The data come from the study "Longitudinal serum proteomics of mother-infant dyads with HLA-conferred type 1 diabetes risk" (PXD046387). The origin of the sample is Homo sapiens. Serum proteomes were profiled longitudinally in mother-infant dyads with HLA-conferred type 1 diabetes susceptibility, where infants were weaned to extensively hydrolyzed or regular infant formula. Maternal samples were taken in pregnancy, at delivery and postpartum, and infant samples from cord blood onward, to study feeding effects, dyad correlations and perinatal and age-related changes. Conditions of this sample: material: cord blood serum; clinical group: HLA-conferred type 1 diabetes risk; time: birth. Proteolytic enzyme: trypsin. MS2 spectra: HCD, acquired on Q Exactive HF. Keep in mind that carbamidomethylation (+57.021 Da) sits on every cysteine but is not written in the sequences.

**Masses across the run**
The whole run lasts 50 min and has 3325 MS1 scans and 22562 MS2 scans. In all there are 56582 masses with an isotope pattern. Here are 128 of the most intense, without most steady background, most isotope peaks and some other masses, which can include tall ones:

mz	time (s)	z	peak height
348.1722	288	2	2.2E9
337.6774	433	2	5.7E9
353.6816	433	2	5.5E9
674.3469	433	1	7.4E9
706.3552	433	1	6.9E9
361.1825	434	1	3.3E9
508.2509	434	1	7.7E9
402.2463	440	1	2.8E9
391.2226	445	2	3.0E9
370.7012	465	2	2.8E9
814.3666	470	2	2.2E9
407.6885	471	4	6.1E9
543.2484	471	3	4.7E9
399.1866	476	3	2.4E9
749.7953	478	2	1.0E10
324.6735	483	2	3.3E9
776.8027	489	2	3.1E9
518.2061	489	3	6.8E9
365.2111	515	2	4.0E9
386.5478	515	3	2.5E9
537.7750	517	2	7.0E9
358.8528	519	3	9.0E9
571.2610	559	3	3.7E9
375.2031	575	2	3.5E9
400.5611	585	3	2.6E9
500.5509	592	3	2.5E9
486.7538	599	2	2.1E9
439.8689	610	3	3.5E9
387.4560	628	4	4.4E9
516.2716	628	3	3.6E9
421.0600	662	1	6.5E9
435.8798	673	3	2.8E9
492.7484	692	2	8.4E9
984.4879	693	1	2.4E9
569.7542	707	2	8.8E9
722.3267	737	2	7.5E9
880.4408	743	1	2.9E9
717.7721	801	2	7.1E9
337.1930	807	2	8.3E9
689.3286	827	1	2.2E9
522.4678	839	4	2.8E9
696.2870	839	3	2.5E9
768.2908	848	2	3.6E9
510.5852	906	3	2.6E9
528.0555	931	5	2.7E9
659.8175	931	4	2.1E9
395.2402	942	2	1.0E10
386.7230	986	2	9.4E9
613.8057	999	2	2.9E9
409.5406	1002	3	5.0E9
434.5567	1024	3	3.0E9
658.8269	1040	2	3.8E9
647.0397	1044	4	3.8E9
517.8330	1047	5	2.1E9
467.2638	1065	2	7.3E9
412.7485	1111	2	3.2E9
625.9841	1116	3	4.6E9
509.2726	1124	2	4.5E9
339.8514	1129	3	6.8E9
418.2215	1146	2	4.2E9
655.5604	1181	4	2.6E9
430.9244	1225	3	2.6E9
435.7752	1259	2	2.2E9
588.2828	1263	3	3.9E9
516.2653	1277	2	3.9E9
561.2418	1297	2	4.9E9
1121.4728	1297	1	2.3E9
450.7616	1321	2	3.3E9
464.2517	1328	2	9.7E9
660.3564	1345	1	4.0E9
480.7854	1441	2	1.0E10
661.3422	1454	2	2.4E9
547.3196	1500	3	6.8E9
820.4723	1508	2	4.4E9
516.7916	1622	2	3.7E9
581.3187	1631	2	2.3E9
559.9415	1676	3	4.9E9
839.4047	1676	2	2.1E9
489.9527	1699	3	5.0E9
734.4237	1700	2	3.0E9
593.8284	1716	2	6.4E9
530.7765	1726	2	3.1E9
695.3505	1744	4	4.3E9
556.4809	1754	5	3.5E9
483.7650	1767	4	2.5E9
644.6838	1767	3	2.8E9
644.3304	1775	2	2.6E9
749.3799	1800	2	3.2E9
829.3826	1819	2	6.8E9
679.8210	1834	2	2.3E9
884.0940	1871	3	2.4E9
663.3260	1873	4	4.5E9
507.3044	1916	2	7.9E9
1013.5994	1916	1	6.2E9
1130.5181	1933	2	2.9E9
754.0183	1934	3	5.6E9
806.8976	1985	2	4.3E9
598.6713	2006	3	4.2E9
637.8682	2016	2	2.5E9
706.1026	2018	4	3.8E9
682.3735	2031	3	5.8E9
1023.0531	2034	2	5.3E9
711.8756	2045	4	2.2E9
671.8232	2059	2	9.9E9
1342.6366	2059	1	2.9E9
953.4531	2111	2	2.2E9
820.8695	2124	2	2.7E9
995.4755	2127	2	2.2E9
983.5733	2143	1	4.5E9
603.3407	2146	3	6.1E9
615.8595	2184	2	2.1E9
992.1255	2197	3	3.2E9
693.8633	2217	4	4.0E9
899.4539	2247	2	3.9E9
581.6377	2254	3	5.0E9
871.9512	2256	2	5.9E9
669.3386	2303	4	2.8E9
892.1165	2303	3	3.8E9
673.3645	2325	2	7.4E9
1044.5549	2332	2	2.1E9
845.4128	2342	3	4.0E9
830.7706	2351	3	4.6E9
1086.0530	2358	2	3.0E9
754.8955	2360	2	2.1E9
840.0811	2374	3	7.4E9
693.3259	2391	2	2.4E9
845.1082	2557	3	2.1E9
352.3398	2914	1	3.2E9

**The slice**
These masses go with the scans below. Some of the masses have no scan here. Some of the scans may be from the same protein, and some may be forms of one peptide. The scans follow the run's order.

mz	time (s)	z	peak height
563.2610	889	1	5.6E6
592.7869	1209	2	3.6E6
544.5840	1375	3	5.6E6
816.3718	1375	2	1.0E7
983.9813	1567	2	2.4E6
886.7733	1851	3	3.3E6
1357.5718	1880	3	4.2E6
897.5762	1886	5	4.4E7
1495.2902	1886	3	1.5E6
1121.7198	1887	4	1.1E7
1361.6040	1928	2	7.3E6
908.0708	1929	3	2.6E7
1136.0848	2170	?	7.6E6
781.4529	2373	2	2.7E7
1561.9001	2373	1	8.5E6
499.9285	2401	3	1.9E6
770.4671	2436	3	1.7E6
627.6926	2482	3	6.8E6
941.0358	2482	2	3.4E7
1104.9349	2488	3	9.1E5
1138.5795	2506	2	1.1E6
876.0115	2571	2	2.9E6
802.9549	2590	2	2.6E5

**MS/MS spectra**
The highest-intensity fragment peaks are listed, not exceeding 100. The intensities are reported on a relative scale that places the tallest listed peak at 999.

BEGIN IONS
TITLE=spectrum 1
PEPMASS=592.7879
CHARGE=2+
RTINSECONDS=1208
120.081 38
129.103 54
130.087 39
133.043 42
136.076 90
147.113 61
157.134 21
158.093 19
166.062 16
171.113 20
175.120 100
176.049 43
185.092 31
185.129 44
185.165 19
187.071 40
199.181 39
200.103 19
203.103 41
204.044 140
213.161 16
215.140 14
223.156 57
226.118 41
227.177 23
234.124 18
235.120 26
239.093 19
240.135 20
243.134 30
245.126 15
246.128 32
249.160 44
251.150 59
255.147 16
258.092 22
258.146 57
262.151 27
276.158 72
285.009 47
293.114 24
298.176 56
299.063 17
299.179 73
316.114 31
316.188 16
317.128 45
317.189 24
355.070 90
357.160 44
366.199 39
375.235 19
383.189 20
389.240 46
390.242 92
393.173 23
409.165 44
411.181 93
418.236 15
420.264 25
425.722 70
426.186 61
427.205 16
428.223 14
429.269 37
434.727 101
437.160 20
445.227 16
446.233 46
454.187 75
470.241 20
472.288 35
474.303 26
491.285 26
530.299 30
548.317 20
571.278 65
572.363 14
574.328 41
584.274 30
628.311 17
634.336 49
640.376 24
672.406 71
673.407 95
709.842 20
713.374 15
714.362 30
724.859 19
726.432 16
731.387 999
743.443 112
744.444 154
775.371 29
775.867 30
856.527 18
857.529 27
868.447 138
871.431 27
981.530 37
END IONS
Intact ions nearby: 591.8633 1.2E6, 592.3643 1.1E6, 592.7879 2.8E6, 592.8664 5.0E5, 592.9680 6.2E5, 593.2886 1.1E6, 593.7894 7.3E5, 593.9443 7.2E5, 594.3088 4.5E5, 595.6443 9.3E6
Match: [Carbamyl]-CLHPCVISR
ID confidence: highly likely, 90%
Runners-up: none found
Peak annotations:
- 731.387: y6
- 204.044: b1
- 868.447: y7
- 434.727: y7²⁺
- 175.120: y1
- 454.187: b3
- 425.722: y7-H2O²⁺
- 251.150: int LH
- 223.156: int LH-CO
- 634.336: y5
- 317.128: b2
- 357.160: int PCV
- 176.049: a1
- 133.043: imm(C(cam))
- 366.199: y6²⁺
- 981.530: y8
- 584.274: prec-NH3²⁺
- 714.362: y6-NH3
- 262.151: y2
- 474.303: y4
- 235.120: int HP
- 258.092: int PC
- 470.241: int PCVI
- 158.093: y1-NH3
- 375.235: y3
- 185.165: int VI-CO
- 213.161: int VI
- 713.374: y6-H2O
- 245.126: y2-NH3

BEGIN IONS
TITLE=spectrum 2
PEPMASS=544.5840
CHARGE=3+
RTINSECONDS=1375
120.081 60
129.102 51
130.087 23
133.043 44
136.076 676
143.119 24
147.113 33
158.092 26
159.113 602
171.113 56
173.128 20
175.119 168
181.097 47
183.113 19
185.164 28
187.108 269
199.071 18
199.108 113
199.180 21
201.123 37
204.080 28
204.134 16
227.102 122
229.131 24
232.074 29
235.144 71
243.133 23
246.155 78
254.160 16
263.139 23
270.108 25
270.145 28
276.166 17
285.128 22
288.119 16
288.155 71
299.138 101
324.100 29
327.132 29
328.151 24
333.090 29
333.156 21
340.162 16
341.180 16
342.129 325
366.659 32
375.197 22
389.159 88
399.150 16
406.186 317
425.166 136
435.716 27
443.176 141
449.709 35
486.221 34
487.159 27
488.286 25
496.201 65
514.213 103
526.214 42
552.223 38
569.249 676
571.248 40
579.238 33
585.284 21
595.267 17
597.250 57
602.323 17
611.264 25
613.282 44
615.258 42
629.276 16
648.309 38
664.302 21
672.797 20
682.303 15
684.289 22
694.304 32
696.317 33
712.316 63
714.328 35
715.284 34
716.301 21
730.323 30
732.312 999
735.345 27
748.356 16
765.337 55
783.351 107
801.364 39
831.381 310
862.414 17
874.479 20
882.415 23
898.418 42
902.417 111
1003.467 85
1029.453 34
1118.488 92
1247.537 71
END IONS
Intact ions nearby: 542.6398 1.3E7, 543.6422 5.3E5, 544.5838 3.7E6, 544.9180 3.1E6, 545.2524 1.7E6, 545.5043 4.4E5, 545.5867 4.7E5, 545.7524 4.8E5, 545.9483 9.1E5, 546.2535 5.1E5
Match: SVTPEDTAVYYCAR
ID confidence: almost certain, 99%
Runners-up: none found
Peak annotations:
- 732.312: y5
- 136.076: imm(Y)
- 569.249: y4
- 159.113: a2
- 342.129: int PED
- 406.186: y3
- 831.381: y6
- 187.108: b2
- 175.119: y1
- 443.176: int TPED
- 227.102: int PE
- 199.108: int TP
- 902.417: y7
- 783.351: b8-H2O
- 514.213: int PEDTA
- 299.138: int YY-CO
- 1118.488: y9
- 389.159: y3-NH3
- 1003.467: y8
- 246.155: y2
- 288.155: b3
- 1247.537: y10
- 235.144: int VY-CO
- 712.316: b7-H2O
- 171.113: int AV
- 181.097: int TP-H2O
- 613.282: int PEDTAV
- 133.043: imm(C(cam))
- 801.364: b8
- 552.223: y4-NH3
- 201.123: int VT
- 715.284: y5-NH3
- 366.659: y5²⁺
- 730.323: b7
- 327.132: int YY
- 232.074: int CA
- 324.100: int YC
- 270.145: b3-H2O
- 204.080: int CA-CO
- 158.092: y1-NH3
- 270.108: int DTA-H2O
- 611.264: b6-H2O
- 143.119: int AV-CO
- 328.151: int TPE
- 229.131: y2-NH3
- 882.415: b9-H2O
- 263.139: int VY
- 285.128: y4²⁺
- 173.128: int VT-CO
- 672.797: y11²⁺
- 183.113: int VT-H2O
- 629.276: b6
- 288.119: int DTA

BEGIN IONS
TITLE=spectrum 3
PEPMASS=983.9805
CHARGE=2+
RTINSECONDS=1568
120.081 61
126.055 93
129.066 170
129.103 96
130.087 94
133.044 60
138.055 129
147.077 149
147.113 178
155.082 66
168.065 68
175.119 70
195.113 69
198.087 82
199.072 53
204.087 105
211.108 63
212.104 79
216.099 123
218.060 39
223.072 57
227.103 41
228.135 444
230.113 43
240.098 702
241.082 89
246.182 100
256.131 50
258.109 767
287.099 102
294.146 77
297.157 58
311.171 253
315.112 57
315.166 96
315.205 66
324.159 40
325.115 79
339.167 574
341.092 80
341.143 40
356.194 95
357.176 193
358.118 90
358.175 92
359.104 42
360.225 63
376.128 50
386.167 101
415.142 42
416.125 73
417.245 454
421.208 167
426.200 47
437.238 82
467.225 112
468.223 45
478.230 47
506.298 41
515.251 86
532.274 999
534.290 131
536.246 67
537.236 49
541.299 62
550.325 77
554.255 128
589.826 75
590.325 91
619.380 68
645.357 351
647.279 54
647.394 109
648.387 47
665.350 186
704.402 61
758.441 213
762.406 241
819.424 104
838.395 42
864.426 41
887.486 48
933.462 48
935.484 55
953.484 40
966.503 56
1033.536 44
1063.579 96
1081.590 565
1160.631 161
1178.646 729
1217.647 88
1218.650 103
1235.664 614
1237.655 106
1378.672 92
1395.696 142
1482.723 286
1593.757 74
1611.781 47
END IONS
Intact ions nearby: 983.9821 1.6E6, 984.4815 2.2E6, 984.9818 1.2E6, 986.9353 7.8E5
Match: EQVQSCGPPPELLN[Deamidated]GNVK
ID confidence: almost certain, 99%
Runners-up: none found
Peak annotations:
- 532.274: y5
- 258.109: b2
- 1178.646: y11
- 240.098: b2-H2O
- 1235.664: y12
- 339.167: b3-H2O
- 1081.590: y10
- 417.245: y4
- 228.135: int QV
- 645.357: y6
- 1482.723: y14
- 758.441: y7
- 357.176: b3
- 665.350: int PPELLN[Deamidated]
- 147.113: y1
- 421.208: int PPPE
- 1160.631: y11-H2O
- 1395.696: y13
- 534.290: int PPPEL
- 554.255: b5-H2O
- 216.099: int QS
- 467.225: b4-H2O
- 1218.650: y12-NH3
- 287.099: int N[Deamidated]GN
- 386.167: int N[Deamidated]GNV
- 246.182: y2
- 1063.579: y10-H2O
- 315.166: int VQS
- 129.103: y1-H2O
- 356.194: int QVQ
- 130.087: y1-NH3
- 1378.672: y13-NH3
- 590.325: y11²⁺ M+1
- 358.118: int QSC-H2O
- 241.082: b2-NH3
- 1217.647: y12-H2O
- 515.251: y5-NH3
- 437.238: int PPEL
- 198.087: int QS-H2O
- 550.325: int PPELL
- 589.826: y11²⁺
- 1593.757: y15-NH3
- 195.113: int PP
- 155.082: int GP
- 360.225: y3
- 541.299: y10²⁺
- 133.044: imm(C(cam))
- 297.157: int VQS-H2O
- 315.112: int CGP
- 376.128: int QSC
- 887.486: y8
- 230.113: a2
- 227.103: int PE
- 324.159: int PPE
- 218.060: int CG

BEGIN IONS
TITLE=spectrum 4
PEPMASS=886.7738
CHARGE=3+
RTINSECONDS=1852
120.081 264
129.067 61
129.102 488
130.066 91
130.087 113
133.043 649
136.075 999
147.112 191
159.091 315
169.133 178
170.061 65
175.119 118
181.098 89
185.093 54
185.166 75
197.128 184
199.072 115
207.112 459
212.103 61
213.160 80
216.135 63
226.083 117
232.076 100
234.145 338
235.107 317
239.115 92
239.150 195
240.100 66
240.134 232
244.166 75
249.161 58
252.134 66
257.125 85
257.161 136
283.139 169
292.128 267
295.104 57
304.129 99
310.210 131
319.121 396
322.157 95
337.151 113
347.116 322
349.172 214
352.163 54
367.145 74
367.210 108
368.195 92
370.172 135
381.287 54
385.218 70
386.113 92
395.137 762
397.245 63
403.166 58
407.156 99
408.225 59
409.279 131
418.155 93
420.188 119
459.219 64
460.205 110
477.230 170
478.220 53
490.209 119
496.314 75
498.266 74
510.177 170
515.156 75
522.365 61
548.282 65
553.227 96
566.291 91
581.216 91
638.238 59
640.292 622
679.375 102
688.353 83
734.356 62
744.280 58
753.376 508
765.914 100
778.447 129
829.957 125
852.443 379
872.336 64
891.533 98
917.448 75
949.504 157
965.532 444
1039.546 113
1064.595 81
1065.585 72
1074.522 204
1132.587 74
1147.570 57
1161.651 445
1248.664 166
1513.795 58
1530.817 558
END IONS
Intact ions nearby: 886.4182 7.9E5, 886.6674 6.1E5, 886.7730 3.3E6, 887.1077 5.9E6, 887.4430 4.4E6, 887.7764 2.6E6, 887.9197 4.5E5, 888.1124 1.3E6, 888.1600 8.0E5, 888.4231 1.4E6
Match: YACWYQQKPGQSPVLVIYQDSK
ID confidence: almost certain, 99%
Runners-up: none found
Peak annotations:
- 136.075: imm(Y)
- 395.137: b3
- 133.043: imm(C(cam))
- 640.292: y5
- 1530.817: y14
- 753.376: y6
- 129.102: y1-H2O
- 207.112: a2
- 1161.651: y10
- 965.532: y8
- 319.121: int CW-CO
- 852.443: y7
- 234.145: y2
- 347.116: int CW
- 235.107: b2
- 159.091: imm(W)
- 292.128: int YQ
- 349.172: y3
- 147.112: y1
- 197.128: int PV
- 169.133: int PV-CO
- 477.230: y4
- 510.177: int CWY
- 283.139: int PGQ
- 949.504: y17-NH3²⁺
- 257.161: int QK
- 370.172: int PGQS
- 409.279: int PVLV
- 310.210: int PVL
- 829.957: y15²⁺
- 420.188: int YQQ
- 1039.546: y18²⁺
- 130.087: y1-NH3
- 460.205: y4-NH3
- 765.914: y14²⁺
- 232.076: int AC
- 407.156: int YQD
- 418.155: int ACW
- 239.115: y4²⁺
- 566.291: int PGQSPV
- 581.216: b4
- 257.125: int QQ
- 1064.595: y9
- 213.160: int VL
- 185.166: int VL-CO
- 367.145: a3
- 1132.587: y19²⁺
- 385.218: int QQK
- 548.282: int YQQK
- 459.219: y4-H2O
- 872.336: b6
- 216.135: y2-H2O
- 397.245: int SPVL
- 522.365: int PVLVI
- 638.238: int CWYQ
- 744.280: b5
- 1513.795: y14-NH3
- 185.093: int SP

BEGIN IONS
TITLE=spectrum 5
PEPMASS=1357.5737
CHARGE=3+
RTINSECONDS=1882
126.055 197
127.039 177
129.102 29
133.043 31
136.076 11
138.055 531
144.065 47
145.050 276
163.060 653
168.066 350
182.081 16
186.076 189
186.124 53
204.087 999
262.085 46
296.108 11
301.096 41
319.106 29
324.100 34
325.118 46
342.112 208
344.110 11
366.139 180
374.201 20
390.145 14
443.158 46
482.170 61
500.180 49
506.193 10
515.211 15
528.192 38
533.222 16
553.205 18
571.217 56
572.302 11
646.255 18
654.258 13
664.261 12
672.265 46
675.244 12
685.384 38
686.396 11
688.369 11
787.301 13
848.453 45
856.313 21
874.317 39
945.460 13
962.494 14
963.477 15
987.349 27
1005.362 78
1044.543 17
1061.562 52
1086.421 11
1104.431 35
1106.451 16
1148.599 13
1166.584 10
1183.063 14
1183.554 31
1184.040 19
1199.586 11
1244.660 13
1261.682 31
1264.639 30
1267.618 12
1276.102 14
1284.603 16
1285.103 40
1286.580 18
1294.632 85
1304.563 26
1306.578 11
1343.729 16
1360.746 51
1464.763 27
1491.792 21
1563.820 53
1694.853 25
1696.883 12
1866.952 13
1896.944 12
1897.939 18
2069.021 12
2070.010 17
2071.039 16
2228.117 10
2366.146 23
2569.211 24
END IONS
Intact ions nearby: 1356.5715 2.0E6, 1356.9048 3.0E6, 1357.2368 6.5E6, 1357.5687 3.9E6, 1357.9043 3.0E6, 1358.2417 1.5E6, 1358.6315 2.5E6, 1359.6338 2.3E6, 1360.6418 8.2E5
Match: STGKPTLYNVSLVMSDTAGTCY with an N-glycan of about 1705 Da, composition not settled, taking the precursor as the M+1 isotope peak
ID confidence: highly likely, 90%
Runners-up: none found
Peak annotations:
- 204.087: HexNAc oxonium
- 138.055: HexNAc fragment oxonium
- 168.066: HexNAc-2H2O oxonium
- 342.112: y2
- 186.076: HexNAc-H2O oxonium
- 366.139: HexHexNAc oxonium
- 1005.362: y9
- 482.170: y4-H2O
- 571.217: y5
- 186.124: int GK
- 1061.562: b10
- 1360.746: b13
- 500.180: y4
- 144.065: HexNAc fragment oxonium
- 672.265: y6
- 443.158: y3
- 262.085: int TC
- 848.453: b8
- 301.096: int GTC-H2O
- 1285.103: Y1²⁺ M+1
- 874.317: y8
- 528.192: Hex2HexNAc oxonium
- 685.384: b7
- 1104.431: y10
- 324.100: y2-H2O
- 133.043: imm(C(cam))
- 1261.682: b12
- 319.106: int GTC
- 987.349: y9-H2O
- 1304.563: y12
- 856.313: y8-H2O
- 1491.792: b14
- 374.201: b4
- 553.205: y5-H2O
- 1044.543: b10-NH3
- 1343.729: b13-NH3
- 1284.603: Y1²⁺
- 182.081: y1
- 962.494: b9
- 1183.063: Y0²⁺
- 390.145: int AGTC
- 787.301: y7
- 654.258: y6-H2O
- 1244.660: b12-NH3
- 945.460: b9-NH3
- 1148.599: b11
- 688.369: int PTLYNV
- 572.302: b6
- 1086.421: y10-H2O
- 136.076: imm(Y)

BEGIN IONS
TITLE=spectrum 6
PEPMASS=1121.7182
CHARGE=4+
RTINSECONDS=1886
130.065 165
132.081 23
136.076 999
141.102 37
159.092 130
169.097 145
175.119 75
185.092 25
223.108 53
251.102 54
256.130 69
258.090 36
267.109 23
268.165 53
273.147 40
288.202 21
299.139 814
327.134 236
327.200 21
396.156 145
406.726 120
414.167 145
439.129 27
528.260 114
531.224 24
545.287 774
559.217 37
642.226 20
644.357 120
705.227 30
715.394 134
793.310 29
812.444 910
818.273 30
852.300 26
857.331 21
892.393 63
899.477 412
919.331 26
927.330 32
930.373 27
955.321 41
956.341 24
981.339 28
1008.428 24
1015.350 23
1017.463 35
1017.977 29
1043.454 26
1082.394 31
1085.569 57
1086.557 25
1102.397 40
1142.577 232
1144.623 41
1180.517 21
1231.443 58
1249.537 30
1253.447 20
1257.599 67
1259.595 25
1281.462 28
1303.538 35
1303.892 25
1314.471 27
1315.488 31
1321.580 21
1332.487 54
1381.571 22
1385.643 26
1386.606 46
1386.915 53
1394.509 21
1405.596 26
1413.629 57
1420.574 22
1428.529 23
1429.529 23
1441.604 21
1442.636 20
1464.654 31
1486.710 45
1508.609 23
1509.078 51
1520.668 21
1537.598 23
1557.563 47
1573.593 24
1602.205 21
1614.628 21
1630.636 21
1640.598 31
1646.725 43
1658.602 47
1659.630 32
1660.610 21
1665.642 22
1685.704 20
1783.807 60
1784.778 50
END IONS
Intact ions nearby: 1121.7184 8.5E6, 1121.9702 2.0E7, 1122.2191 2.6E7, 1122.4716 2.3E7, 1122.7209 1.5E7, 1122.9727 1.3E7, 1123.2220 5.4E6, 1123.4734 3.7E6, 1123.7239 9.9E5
Match: YYSYYCDEHFETPSGSYWDHIHCTQDGWSPAVPCLR
ID confidence: almost certain, 99%
Runners-up: none found
Peak annotations:
- 136.076: imm(Y)
- 812.444: y7
- 299.139: a2
- 545.287: y4
- 899.477: y8
- 327.134: b2
- 1142.577: y10
- 169.097: int PA
- 396.156: b3-H2O
- 414.167: b3
- 715.394: y6
- 159.092: imm(W)
- 644.357: y5
- 406.726: y7²⁺
- 528.260: y4-NH3
- 175.119: y1
- 256.130: int SPA
- 1257.599: y11
- 892.393: y15²⁺
- 1783.807: y15
- 1085.569: y9
- 1413.629: y24²⁺
- 251.102: int YS
- 223.108: int YS-CO
- 268.165: int PAV
- 1557.563: b11
- 1658.602: b12
- 1386.606: y34³⁺
- 1486.710: y13
- 1646.725: y14
- 273.147: y4²⁺
- 141.102: int PA-CO
- 559.217: b4-H2O
- 258.090: int PC
- 1017.463: y17²⁺
- 1640.598: b12-H2O
- 1249.537: y20²⁺
- 1281.462: b9
- 439.129: int YCD
- 1385.643: y12
- 185.092: int PS
- 267.109: int EH
- 1015.350: b7
- 1429.529: b10 M+1
- 1428.529: b10
- 288.202: y2
- 1602.205: y27²⁺
- 1321.580: y22²⁺

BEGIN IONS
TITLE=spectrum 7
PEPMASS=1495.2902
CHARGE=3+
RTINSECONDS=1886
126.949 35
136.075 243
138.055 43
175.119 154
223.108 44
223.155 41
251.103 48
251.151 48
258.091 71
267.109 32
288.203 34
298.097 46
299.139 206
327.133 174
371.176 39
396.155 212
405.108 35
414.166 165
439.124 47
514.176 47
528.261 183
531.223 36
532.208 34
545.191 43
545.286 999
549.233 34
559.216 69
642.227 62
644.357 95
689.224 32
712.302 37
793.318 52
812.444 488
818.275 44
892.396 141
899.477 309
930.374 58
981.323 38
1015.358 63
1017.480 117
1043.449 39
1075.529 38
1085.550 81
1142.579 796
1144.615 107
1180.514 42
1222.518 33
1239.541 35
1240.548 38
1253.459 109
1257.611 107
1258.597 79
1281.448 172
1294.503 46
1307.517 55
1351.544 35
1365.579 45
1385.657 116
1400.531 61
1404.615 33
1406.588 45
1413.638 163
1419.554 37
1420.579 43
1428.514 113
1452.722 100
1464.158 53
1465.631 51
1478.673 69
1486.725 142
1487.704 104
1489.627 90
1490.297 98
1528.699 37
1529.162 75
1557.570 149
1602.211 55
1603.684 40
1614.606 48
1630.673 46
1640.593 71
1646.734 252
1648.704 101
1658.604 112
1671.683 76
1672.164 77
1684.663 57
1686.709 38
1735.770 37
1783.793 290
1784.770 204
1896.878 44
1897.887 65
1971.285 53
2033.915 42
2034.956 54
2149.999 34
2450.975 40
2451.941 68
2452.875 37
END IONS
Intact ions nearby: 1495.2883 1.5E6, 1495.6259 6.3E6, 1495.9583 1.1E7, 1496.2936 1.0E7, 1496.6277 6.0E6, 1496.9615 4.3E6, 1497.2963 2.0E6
The same neutral mass as scan 6, at another charge and at about the same time. The peaks in common include that scan's y12, y13, y14, y15, y15²⁺, y17²⁺, y24²⁺ and y27²⁺.
Match: YYSYYCDEHFETPSGSYWDHIHCTQDGWSPAVPCLR
ID confidence: almost certain, 99%
Runners-up: none found
Peak annotations:
- 545.286: y4
- 1142.579: y10
- 812.444: y7
- 899.477: y8
- 1783.793: y15
- 1646.734: y14
- 136.075: imm(Y)
- 396.155: b3-H2O
- 299.139: a2
- 528.261: y4-NH3
- 327.133: b2
- 1281.448: b9
- 414.166: b3
- 1413.638: y24²⁺
- 175.119: y1
- 1557.570: b11
- 1486.725: y13
- 892.396: y15²⁺
- 1017.480: y17²⁺
- 1385.657: y12
- 1428.514: b10
- 1658.604: b12
- 1253.459: a9
- 1257.611: y11
- 644.357: y5
- 1489.627: prec-NH3³⁺
- 1085.550: y9
- 258.091: int PC
- 1640.593: b12-H2O
- 559.216: b4-H2O
- 1897.887: y16 M+1
- 1015.358: b7
- 1400.531: a10
- 1602.211: y27²⁺
- 1464.158: y25²⁺
- 251.151: int HI
- 251.103: int YS
- 298.097: int HC
- 1294.503: b20²⁺
- 1896.878: y16
- 223.108: int YS-CO
- 2033.915: y17
- 223.155: int HI-CO
- 371.176: int PCL
- 1240.548: y20-H2O²⁺
- 1528.699: y26²⁺
- 1419.554: b22²⁺
- 405.108: int CDE
- 288.203: y2
- 1404.615: y24-H2O²⁺
- 267.109: int EH

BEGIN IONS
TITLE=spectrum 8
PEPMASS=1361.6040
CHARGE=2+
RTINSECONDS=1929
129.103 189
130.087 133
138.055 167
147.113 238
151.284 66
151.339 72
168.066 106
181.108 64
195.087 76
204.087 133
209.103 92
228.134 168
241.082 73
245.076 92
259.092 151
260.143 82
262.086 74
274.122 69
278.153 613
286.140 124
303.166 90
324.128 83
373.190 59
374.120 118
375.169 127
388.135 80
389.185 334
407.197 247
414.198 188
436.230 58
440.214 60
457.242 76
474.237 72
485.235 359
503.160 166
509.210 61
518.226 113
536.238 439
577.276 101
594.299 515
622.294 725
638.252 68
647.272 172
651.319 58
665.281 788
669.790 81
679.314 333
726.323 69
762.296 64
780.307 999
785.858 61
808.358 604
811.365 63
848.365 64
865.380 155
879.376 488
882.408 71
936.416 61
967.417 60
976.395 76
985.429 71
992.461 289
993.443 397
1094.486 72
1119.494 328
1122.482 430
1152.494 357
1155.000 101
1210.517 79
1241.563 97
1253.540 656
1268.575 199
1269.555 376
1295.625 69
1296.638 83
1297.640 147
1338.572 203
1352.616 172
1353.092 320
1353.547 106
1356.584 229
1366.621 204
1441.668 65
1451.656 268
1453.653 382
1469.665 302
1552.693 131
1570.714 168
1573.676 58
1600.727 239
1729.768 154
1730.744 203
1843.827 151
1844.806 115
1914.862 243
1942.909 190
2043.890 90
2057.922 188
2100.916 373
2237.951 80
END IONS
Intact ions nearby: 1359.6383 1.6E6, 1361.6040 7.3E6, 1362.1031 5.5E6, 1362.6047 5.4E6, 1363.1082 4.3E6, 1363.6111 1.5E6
Match: ADVQAHGEGQEFSITCLVDEEEMK
ID confidence: almost certain, 99%
Runners-up: none found
Peak annotations:
- 780.307: y6
- 665.281: y5
- 622.294: b6
- 1253.540: y10
- 278.153: y2
- 808.358: b8
- 594.299: a6
- 879.376: y7
- 536.238: y4
- 1122.482: b11
- 993.443: b10
- 1453.653: y12
- 1269.555: b12
- 2100.916: y18
- 485.235: b5
- 1152.494: y9
- 389.185: y3-H2O
- 679.314: b7
- 1119.494: y19²⁺
- 1353.092: prec-NH3²⁺
- 1469.665: b14
- 992.461: y8
- 1451.656: b14-H2O
- 407.197: y3
- 1914.862: y16
- 1600.727: y13
- 147.113: y1
- 1356.584: b13
- 1366.621: y11
- 1730.744: b16
- 1338.572: b13-H2O
- 1268.575: y22²⁺
- 1942.909: b18
- 129.103: y1-H2O
- 2057.922: b19
- 414.198: b4
- 647.272: y5-H2O
- 1570.714: b15
- 228.134: int VQ
- 503.160: int DEEE
- 865.380: b9
- 1729.768: y14
- 1843.827: b17
- 259.092: int EE
- 130.087: y1-NH3
- 1552.693: b15-H2O
- 375.169: int ITC
- 286.140: b3
- 374.120: int DEE
- 518.226: y4-H2O
- 1155.000: y20²⁺
- 1241.563: a12
- 209.103: int AH
- 245.076: int DE
- 2043.890: y17
- 324.128: int HGE
- 260.143: y2-H2O
- 669.790: b13-H2O²⁺
- 388.135: int EEE
- 2237.951: y19
- 1210.517: y21-NH3²⁺
- 195.087: int HG
- 457.242: a5
- 262.086: int TC
- 241.082: int EE-H2O
- 1094.486: a11
- 474.237: int TCLV
- 274.122: int CL
- 1441.668: a14
- 762.296: y6-H2O
- 181.108: int AH-CO
- 785.858: b15²⁺
- 373.190: int CLV
- 436.230: int VQAH
- 651.319: a7

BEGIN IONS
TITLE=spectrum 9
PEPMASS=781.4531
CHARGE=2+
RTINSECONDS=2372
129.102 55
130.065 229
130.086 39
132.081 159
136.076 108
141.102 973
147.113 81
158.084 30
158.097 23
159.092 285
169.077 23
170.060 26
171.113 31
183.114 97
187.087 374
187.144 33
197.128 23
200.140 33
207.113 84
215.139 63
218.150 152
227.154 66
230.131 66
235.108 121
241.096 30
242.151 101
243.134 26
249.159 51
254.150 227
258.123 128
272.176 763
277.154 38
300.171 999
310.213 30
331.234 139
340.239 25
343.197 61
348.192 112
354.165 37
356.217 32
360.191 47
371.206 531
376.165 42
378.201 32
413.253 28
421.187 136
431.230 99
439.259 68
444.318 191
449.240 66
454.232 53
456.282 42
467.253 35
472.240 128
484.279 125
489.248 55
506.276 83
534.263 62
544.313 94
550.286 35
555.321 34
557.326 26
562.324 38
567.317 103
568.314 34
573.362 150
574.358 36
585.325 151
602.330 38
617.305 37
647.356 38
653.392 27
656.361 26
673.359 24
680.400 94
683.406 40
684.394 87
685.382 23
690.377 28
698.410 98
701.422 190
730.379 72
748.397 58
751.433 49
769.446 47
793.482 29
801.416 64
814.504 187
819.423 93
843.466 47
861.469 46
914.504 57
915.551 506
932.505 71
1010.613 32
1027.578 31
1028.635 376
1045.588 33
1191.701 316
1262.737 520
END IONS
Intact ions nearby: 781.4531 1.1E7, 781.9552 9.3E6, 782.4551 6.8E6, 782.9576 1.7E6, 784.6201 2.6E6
Match: LWAYLTIQELLAK
ID confidence: almost certain, 99%
Runners-up: none found
Peak annotations:
- 300.171: b2
- 272.176: a2
- 371.206: b3
- 1262.737: y11
- 915.551: y8
- 1028.635: y9
- 1191.701: y10
- 159.092: imm(W)
- 444.318: y4
- 701.422: y6
- 814.504: y7
- 218.150: y2
- 573.362: y5
- 331.234: y3
- 421.187: int WAY
- 472.240: int TIQE
- 258.123: int WA
- 484.279: int IQEL
- 235.108: int AY
- 348.192: int AYL
- 136.076: imm(Y)
- 242.151: int IQ
- 684.394: y6-NH3
- 207.113: int AY-CO
- 147.113: y1
- 230.131: int WA-CO
- 449.240: int AYLT
- 215.139: int LT
- 343.197: int TIQ
- 748.397: b6
- 129.102: y1-H2O
- 249.159: int YL-CO
- 360.191: int YLT-H2O
- 456.282: int LTIQ
- 683.406: y6-H2O
- 130.086: y1-NH3
- 647.356: b5
- 277.154: int YL
- 200.140: y2-H2O
- 187.144: int LT-CO
- 378.201: int YLT
- 356.217: int ELL
- 243.134: int EL
- 197.128: int LT-H2O

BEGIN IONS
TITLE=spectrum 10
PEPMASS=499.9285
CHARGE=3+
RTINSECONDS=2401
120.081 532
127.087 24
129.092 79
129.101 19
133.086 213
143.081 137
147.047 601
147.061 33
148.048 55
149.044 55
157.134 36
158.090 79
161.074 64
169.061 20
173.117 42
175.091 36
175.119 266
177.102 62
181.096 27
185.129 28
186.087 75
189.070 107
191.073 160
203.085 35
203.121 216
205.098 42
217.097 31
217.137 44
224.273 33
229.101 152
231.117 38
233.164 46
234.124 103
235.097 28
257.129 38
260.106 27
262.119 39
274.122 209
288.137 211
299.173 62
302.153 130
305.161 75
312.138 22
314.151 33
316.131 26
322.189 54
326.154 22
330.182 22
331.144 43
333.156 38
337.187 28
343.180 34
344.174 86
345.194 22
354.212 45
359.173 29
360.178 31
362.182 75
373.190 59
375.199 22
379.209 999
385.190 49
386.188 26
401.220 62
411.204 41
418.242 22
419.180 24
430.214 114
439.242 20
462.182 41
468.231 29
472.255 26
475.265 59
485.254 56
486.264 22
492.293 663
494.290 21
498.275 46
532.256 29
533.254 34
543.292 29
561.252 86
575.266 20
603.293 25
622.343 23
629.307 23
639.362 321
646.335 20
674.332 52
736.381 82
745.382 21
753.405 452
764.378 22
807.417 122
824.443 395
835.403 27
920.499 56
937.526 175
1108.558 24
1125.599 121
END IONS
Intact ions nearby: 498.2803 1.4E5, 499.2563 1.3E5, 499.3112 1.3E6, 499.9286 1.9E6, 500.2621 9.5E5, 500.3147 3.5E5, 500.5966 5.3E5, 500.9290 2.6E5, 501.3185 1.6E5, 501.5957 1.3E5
Match: AAMVGMLANFLGFR
ID confidence: almost certain, 99%
Runners-up: none found
Peak annotations:
- 379.209: y3
- 492.293: y4
- 120.081: imm(F)
- 753.405: y6
- 824.443: y7
- 639.362: y5
- 175.119: y1
- 203.121: int MV-CO
- 288.137: int MVG
- 274.122: b3
- 937.526: y8
- 143.081: b2
- 302.153: int AMV
- 807.417: y7-NH3
- 1125.599: y10
- 430.214: b5
- 189.070: int GM
- 234.124: int NF-CO
- 561.252: b6
- 736.381: y6-NH3
- 158.090: y1-NH3
- 362.182: y3-NH3
- 186.087: int AN
- 305.161: y2-NH3
- 161.074: int GM-CO
- 299.173: int LAN
- 401.220: int VGML
- 177.102: int GF-CO
- 373.190: b4
- 475.265: y4-NH3
- 920.499: y8-NH3
- 322.189: y2
- 674.332: b7
- 205.098: int GF
- 262.119: int NF
- 231.117: int MV
- 333.156: int ANF
- 175.091: int AM-CO
- 157.134: int LA-CO
- 203.085: int AM
- 533.254: a6
- 359.173: int AMVG
- 185.129: int LA
- 1108.558: y10-NH3
- 419.180: int MVGM
- 345.194: a4

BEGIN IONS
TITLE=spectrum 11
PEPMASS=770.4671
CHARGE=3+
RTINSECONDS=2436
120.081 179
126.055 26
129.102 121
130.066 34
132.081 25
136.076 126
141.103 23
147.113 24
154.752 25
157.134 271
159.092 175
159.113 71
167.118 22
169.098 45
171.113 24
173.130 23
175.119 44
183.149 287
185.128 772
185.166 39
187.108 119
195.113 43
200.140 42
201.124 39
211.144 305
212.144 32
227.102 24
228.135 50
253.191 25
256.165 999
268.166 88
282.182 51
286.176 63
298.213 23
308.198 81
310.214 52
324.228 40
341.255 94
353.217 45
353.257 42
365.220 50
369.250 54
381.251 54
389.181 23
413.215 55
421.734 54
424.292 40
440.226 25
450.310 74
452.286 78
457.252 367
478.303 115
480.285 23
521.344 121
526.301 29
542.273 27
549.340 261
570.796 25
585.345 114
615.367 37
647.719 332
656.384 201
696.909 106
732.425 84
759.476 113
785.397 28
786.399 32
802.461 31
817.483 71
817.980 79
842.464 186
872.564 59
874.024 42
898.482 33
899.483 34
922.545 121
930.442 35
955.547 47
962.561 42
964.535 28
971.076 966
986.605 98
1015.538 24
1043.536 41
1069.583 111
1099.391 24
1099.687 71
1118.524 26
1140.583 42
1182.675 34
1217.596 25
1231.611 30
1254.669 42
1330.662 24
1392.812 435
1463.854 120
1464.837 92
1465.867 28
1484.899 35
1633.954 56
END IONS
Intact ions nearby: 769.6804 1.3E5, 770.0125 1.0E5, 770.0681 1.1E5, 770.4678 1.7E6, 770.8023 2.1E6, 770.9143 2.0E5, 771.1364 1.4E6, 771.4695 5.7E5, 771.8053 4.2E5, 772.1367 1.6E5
Match: ALALPPLGLAPLLNLWAKPQGR
ID confidence: almost certain, 99%
Runners-up: none found
Peak annotations:
- 256.165: b3
- 971.076: y18²⁺
- 185.128: b2
- 1392.812: y12
- 457.252: y4
- 211.144: int LP
- 183.149: int LP-CO
- 157.134: a2
- 549.340: int PPLGLA
- 656.384: y6
- 842.464: y7
- 159.092: imm(W)
- 922.545: y17²⁺
- 1463.854: y13
- 478.303: int PPLGL
- 585.345: y5
- 1069.583: y9
- 696.909: y12²⁺
- 341.255: a4
- 268.166: int PLG
- 732.425: y13²⁺
- 308.198: int LPP
- 817.980: y15²⁺ M+1
- 452.286: int PLGLA
- 817.483: y15²⁺
- 1633.954: y15
- 369.250: b4
- 421.734: y7²⁺
- 381.251: int PLGL
- 282.182: int ALP
- 365.220: int PPLG
- 228.135: int LN
- 955.547: y8
- 169.098: int AP
- 175.119: y1
- 195.113: int PP
- 874.024: y16²⁺
- 962.561: y18-NH3²⁺
- 200.140: int AK
- 324.228: int PLL
- 1182.675: y10
- 440.226: y4-NH3
- 171.113: int LG
- 141.103: int AP-CO
- 298.213: int LAL
- 167.118: b2-H2O

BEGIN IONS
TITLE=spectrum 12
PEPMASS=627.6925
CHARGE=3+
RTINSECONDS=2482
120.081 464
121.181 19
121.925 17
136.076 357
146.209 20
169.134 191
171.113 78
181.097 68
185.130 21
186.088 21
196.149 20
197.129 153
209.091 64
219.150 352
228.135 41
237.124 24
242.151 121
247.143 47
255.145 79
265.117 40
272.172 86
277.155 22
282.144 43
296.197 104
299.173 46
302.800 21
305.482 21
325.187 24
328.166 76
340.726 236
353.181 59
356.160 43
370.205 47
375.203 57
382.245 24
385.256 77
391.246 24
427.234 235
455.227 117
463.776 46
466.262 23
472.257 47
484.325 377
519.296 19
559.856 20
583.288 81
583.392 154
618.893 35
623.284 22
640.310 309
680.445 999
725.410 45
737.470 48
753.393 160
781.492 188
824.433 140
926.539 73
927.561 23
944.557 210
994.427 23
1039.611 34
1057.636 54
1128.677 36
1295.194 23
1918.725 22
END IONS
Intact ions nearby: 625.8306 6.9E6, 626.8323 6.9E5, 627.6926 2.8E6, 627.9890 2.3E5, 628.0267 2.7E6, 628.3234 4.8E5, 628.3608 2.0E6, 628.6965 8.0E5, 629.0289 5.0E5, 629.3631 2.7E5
Match: [Gln->pyro-Glu]-QPFVQGLALYTPVVLPR
ID confidence: almost certain, 99%
Runners-up: none found
Peak annotations:
- 680.445: y6
- 120.081: imm(F)
- 484.325: y4
- 136.076: imm(Y)
- 219.150: int FV-CO
- 640.310: b6
- 340.726: y6²⁺
- 427.234: a4
- 944.557: y8
- 169.134: int PV-CO
- 781.492: y7
- 753.393: b7
- 583.392: y5
- 197.129: int PV
- 824.433: b8
- 242.151: int GLA
- 455.227: b4
- 296.197: int PVV
- 272.172: y2
- 583.288: b5
- 255.145: y2-NH3
- 171.113: int GL
- 385.256: y3
- 328.166: a3
- 926.539: y8-H2O
- 181.097: a2
- 209.091: b2
- 375.203: int FVQ
- 1057.636: y9
- 472.257: int PFVQ
- 247.143: int FV
- 299.173: int QGL
- 463.776: y8-H2O²⁺
- 356.160: b3
- 228.135: int VQ
- 265.117: int YT
- 1128.677: y10
- 382.245: y7-H2O²⁺
- 237.124: int YT-CO
- 391.246: y7²⁺
- 623.284: b6-NH3
- 277.155: int LY
- 185.130: int LA
- 186.088: int QG

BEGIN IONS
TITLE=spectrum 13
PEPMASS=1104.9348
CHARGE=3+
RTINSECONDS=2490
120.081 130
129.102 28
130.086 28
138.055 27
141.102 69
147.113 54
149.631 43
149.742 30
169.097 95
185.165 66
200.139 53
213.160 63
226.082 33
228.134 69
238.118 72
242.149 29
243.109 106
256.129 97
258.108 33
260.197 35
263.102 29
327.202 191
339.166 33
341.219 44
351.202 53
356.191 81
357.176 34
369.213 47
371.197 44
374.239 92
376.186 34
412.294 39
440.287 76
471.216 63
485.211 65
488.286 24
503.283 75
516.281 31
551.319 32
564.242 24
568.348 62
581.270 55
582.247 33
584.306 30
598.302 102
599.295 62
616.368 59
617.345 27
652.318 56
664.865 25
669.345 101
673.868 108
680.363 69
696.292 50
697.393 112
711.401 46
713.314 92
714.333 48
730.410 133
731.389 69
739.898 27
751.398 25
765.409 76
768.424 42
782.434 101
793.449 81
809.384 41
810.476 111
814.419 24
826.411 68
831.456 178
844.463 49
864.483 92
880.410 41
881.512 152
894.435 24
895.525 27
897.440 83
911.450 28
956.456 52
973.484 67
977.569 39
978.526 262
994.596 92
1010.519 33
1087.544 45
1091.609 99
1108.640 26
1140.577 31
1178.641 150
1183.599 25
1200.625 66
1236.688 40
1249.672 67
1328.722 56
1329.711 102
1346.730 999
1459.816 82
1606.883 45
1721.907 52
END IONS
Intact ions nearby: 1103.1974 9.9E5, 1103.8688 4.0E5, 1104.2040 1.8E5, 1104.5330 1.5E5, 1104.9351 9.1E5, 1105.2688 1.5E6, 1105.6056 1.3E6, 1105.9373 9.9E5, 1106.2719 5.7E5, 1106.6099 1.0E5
Match: LVNLQELALNQNQLDFLPASLFTNLENLK
ID confidence: almost certain, 99%
Runners-up: none found
Peak annotations:
- 1346.730: y12
- 978.526: y8
- 327.202: b3
- 831.456: y7
- 881.512: b8
- 1178.641: y10
- 730.410: y6
- 120.081: imm(F)
- 697.393: b6
- 810.476: b7
- 673.868: y12²⁺
- 243.109: int NQ
- 1329.711: y12-NH3
- 1091.609: y9
- 256.129: int PAS
- 169.097: int PA
- 374.239: y3
- 864.483: b8-NH3
- 994.596: b9
- 1459.816: y13
- 793.449: b7-NH3
- 356.191: int NLQ
- 440.287: b4
- 503.283: y4
- 238.118: int PAS-H2O
- 141.102: int PA-CO
- 680.363: b6-NH3
- 228.134: int NL
- 1249.672: y11
- 185.165: a2
- 485.211: int NQNQ
- 471.216: int NQLD
- 213.160: b2
- 568.348: b5
- 616.368: y5
- 1328.722: y12-H2O
- 147.113: y1
- 200.139: int NL-CO
- 1721.907: y15
- 369.213: int LPAS
- 1606.883: y14
- 1236.688: b11
- 977.569: b9-NH3
- 412.294: a4
- 260.197: y2
- 357.176: int QLD
- 376.186: int LDF
- 258.108: int QE
- 551.319: b5-NH3
- 516.281: int PASLF
- 242.149: int LQ
- 263.102: int DF
- 129.102: y1-H2O
- 130.086: y1-NH3
- 1108.640: b10
- 664.865: y12-H2O²⁺

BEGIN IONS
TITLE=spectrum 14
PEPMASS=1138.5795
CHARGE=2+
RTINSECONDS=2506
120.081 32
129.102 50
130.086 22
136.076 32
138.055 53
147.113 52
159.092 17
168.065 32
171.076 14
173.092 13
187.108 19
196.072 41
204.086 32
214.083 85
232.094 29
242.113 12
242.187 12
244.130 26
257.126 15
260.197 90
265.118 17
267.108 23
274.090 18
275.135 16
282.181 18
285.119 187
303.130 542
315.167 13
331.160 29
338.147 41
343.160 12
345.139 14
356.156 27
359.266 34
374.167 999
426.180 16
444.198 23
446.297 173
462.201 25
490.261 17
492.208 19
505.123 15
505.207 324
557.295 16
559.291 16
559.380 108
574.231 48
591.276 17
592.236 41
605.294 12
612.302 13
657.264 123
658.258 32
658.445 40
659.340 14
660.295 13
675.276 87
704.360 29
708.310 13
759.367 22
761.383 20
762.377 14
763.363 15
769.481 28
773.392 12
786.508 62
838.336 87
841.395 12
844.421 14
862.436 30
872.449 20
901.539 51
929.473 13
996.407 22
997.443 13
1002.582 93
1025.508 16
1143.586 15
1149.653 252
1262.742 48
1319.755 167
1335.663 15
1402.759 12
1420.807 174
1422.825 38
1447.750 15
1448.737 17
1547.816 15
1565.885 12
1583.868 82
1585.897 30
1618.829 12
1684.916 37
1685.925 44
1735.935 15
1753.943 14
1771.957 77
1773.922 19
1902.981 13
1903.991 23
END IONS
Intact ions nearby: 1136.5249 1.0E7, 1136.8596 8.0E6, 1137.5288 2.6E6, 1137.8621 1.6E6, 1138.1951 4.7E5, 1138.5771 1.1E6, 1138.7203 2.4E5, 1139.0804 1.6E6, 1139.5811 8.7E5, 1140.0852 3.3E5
Match: [Carbamyl]-STAAMSTYTGIFTDQVLSVLK
ID confidence: highly likely, 90%
Runners-up: none found
Peak annotations:
- 374.167: b4
- 303.130: b3
- 505.207: b5
- 1149.653: y10
- 285.119: b3-H2O
- 1420.807: y13
- 446.297: y4
- 1319.755: y12
- 559.380: y5
- 1002.582: y9
- 260.197: y2
- 838.336: b8-H2O
- 675.276: b7-H2O
- 214.083: b2-H2O
- 1583.868: y14
- 1771.957: y16
- 786.508: y7
- 147.113: y1
- 901.539: y8
- 129.102: y1-H2O
- 574.231: b6-H2O
- 1262.742: y11
- 1685.925: y15 M+1
- 592.236: b6
- 658.445: y6
- 1684.916: y15
- 359.266: y3
- 120.081: imm(F)
- 136.076: imm(Y)
- 232.094: b2
- 769.481: y7-NH3
- 356.156: b4-H2O
- 244.130: int TAA
- 1903.991: y17 M+1
- 996.407: b10-H2O
- 130.086: y1-NH3
- 187.108: int SV
- 492.208: int FTDQ
- 265.118: int TY
- 275.135: a3
- 345.139: int TDQ
- 1753.943: y16-H2O
- 1902.981: y17
- 173.092: int TA
- 343.160: int DQV
- 242.187: y2-H2O

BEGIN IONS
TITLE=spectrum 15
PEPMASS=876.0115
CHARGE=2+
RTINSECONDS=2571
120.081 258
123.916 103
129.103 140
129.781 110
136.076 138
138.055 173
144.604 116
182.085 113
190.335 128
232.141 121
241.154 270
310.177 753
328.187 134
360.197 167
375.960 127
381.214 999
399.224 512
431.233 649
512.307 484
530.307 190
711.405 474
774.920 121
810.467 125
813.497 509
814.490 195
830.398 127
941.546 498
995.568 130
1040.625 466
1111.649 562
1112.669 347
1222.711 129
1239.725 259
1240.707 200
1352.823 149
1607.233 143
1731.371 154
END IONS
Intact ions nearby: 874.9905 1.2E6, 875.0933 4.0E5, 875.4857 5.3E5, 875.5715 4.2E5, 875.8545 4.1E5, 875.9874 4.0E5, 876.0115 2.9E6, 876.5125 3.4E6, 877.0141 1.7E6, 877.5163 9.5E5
Match: [Formyl]-VLSALQAVQGLLVAQGR
ID confidence: highly likely, 90%
Runners-up: none found
Peak annotations:
- 381.214: b4-H2O
- 310.177: b3-H2O
- 431.233: y4
- 1111.649: y11
- 399.224: b4
- 813.497: y8
- 941.546: y9
- 512.307: b5
- 711.405: b7
- 1040.625: y10
- 241.154: b2
- 1239.725: y12
- 530.307: y5
- 360.197: y3
- 1352.823: y13
- 328.187: b3
- 995.568: b10
- 1222.711: y12-NH3
- 810.467: b8
- 232.141: y2

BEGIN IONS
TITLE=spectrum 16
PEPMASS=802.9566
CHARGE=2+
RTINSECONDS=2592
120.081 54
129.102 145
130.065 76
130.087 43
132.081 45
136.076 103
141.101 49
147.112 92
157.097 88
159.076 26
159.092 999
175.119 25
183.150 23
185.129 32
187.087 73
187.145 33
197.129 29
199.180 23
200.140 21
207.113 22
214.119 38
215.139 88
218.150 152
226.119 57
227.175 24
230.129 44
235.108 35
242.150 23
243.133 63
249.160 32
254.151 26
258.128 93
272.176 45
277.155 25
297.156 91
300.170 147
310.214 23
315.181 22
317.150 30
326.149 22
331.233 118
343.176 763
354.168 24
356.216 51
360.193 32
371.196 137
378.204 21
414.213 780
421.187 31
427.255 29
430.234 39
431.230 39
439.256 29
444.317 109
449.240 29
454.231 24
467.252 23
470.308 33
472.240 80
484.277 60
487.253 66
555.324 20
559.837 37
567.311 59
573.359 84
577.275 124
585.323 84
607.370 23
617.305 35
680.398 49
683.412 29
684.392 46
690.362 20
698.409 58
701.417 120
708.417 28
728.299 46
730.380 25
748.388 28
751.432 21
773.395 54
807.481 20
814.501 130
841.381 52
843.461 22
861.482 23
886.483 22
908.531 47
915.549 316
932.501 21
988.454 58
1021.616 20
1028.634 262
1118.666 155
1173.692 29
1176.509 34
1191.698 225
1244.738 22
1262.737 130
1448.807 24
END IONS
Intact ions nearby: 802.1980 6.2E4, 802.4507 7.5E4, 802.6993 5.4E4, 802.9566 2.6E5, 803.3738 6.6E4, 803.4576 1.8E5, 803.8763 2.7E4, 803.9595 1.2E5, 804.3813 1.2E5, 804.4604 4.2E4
Relative to scan 9, this peptide measures about 43.01 Da heavier. The peaks in common include that scan's y4, y5, y6, y7, y8, y9, y10 and y11. Shifted by that mass: that scan's b2 to 343.176, b3 to 414.213, b5 to 690.362.
Match: [Carbamyl]-LWAYLTIQELLAK
ID confidence: highly likely, 85%
Runners-up: none found
Peak annotations:
- 159.092: imm(W)
- 414.213: b3
- 343.176: b2
- 915.549: y8
- 1028.634: y9
- 1191.698: y10
- 218.150: y2
- 129.102: a1
- 1262.737: y11
- 814.501: y7
- 577.275: b4
- 701.417: y6
- 331.233: y3
- 444.317: y4
- 136.076: imm(Y)
- 147.112: y1
- 215.139: int LT
- 157.097: b1
- 573.359: y5
- 472.240: int TIQE
- 243.133: int EL
- 484.277: int IQEL
- 773.395: b6-H2O
- 356.216: int ELL
- 684.392: y6-NH3
- 130.087: y1-NH3
- 235.108: int AY
- 187.145: int LT-CO
- 360.193: int YLT-H2O
- 249.160: int YL-CO
- 185.129: int LA
- 421.187: int WAY
- 683.412: y6-H2O
- 197.129: int LT-H2O
- 1173.692: y10-H2O
- 427.255: int ELLA
- 449.240: int AYLT
- 277.155: int YL
- 1448.807: y12
- 227.175: int LL
- 242.150: int IQ
- 199.180: int LL-CO
- 886.483: b7-H2O
- 207.113: int AY-CO
- 315.181: a2
- 378.204: int YLT
- 200.140: y2-H2O
- 690.362: b5

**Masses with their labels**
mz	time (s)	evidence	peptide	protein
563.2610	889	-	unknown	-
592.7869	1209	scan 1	[Carbamyl]-CLHPCVISR	CFH (or a close relative)
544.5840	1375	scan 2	SVTPEDTAVYYCAR	IGHV6-1
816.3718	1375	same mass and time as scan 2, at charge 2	SVTPEDTAVYYCAR	IGHV6-1
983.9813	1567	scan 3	EQVQSCGPPPELLN[Deamidated]GNVK	CFH
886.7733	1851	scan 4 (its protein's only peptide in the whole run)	YACWYQQKPGQSPVLVIYQDSK	IGLV3-1 (rests on one peptide)
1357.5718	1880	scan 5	STGKPTLYNVSLVMSDTAGTCY with an N-glycan of about 1705 Da, composition not settled, taking the precursor as the M+1 isotope peak	Immunoglobulin mu heavy chain (P0DOX6)
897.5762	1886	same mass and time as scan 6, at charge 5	YYSYYCDEHFETPSGSYWDHIHCTQDGWSPAVPCLR	CFH
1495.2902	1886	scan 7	YYSYYCDEHFETPSGSYWDHIHCTQDGWSPAVPCLR	CFH
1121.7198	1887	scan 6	YYSYYCDEHFETPSGSYWDHIHCTQDGWSPAVPCLR	CFH
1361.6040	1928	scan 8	ADVQAHGEGQEFSITCLVDEEEMK	ITIH1
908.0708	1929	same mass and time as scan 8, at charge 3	ADVQAHGEGQEFSITCLVDEEEMK	ITIH1
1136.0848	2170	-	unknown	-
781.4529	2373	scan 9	LWAYLTIQELLAK	ITIH1
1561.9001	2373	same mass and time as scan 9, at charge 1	LWAYLTIQELLAK	ITIH1
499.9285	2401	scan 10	AAMVGMLANFLGFR	AGT
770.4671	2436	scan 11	ALALPPLGLAPLLNLWAKPQGR	SHBG
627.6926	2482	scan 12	[Gln->pyro-Glu]-QPFVQGLALYTPVVLPR	AGT
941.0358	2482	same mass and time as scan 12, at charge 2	[Gln->pyro-Glu]-QPFVQGLALYTPVVLPR	AGT
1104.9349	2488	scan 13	LVNLQELALNQNQLDFLPASLFTNLENLK	GP5
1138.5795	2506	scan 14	[Carbamyl]-STAAMSTYTGIFTDQVLSVLK	APOC2
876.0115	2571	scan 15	[Formyl]-VLSALQAVQGLLVAQGR	AGT
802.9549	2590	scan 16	[Carbamyl]-LWAYLTIQELLAK	ITIH1

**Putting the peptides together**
- Scans 1, 3, 6 and 7: 3 peptides of Complement factor H (CFH, P08603). These scans cover residues 352-387, 625-642 and 1163-1171 of its 1231 residues. 1 of the peptides could also come from a close relative.
- Scans 8, 9 and 16: 2 peptides of Inter-alpha-trypsin inhibitor heavy chain H1 (ITIH1, P19827). These scans cover residues 525-548 and 565-577 of its 911 residues.
- Scans 10, 12 and 15: 3 peptides of Angiotensinogen (AGT, P01019). These scans cover residues 94-107, 171-187 and 212-228 of its 476 residues.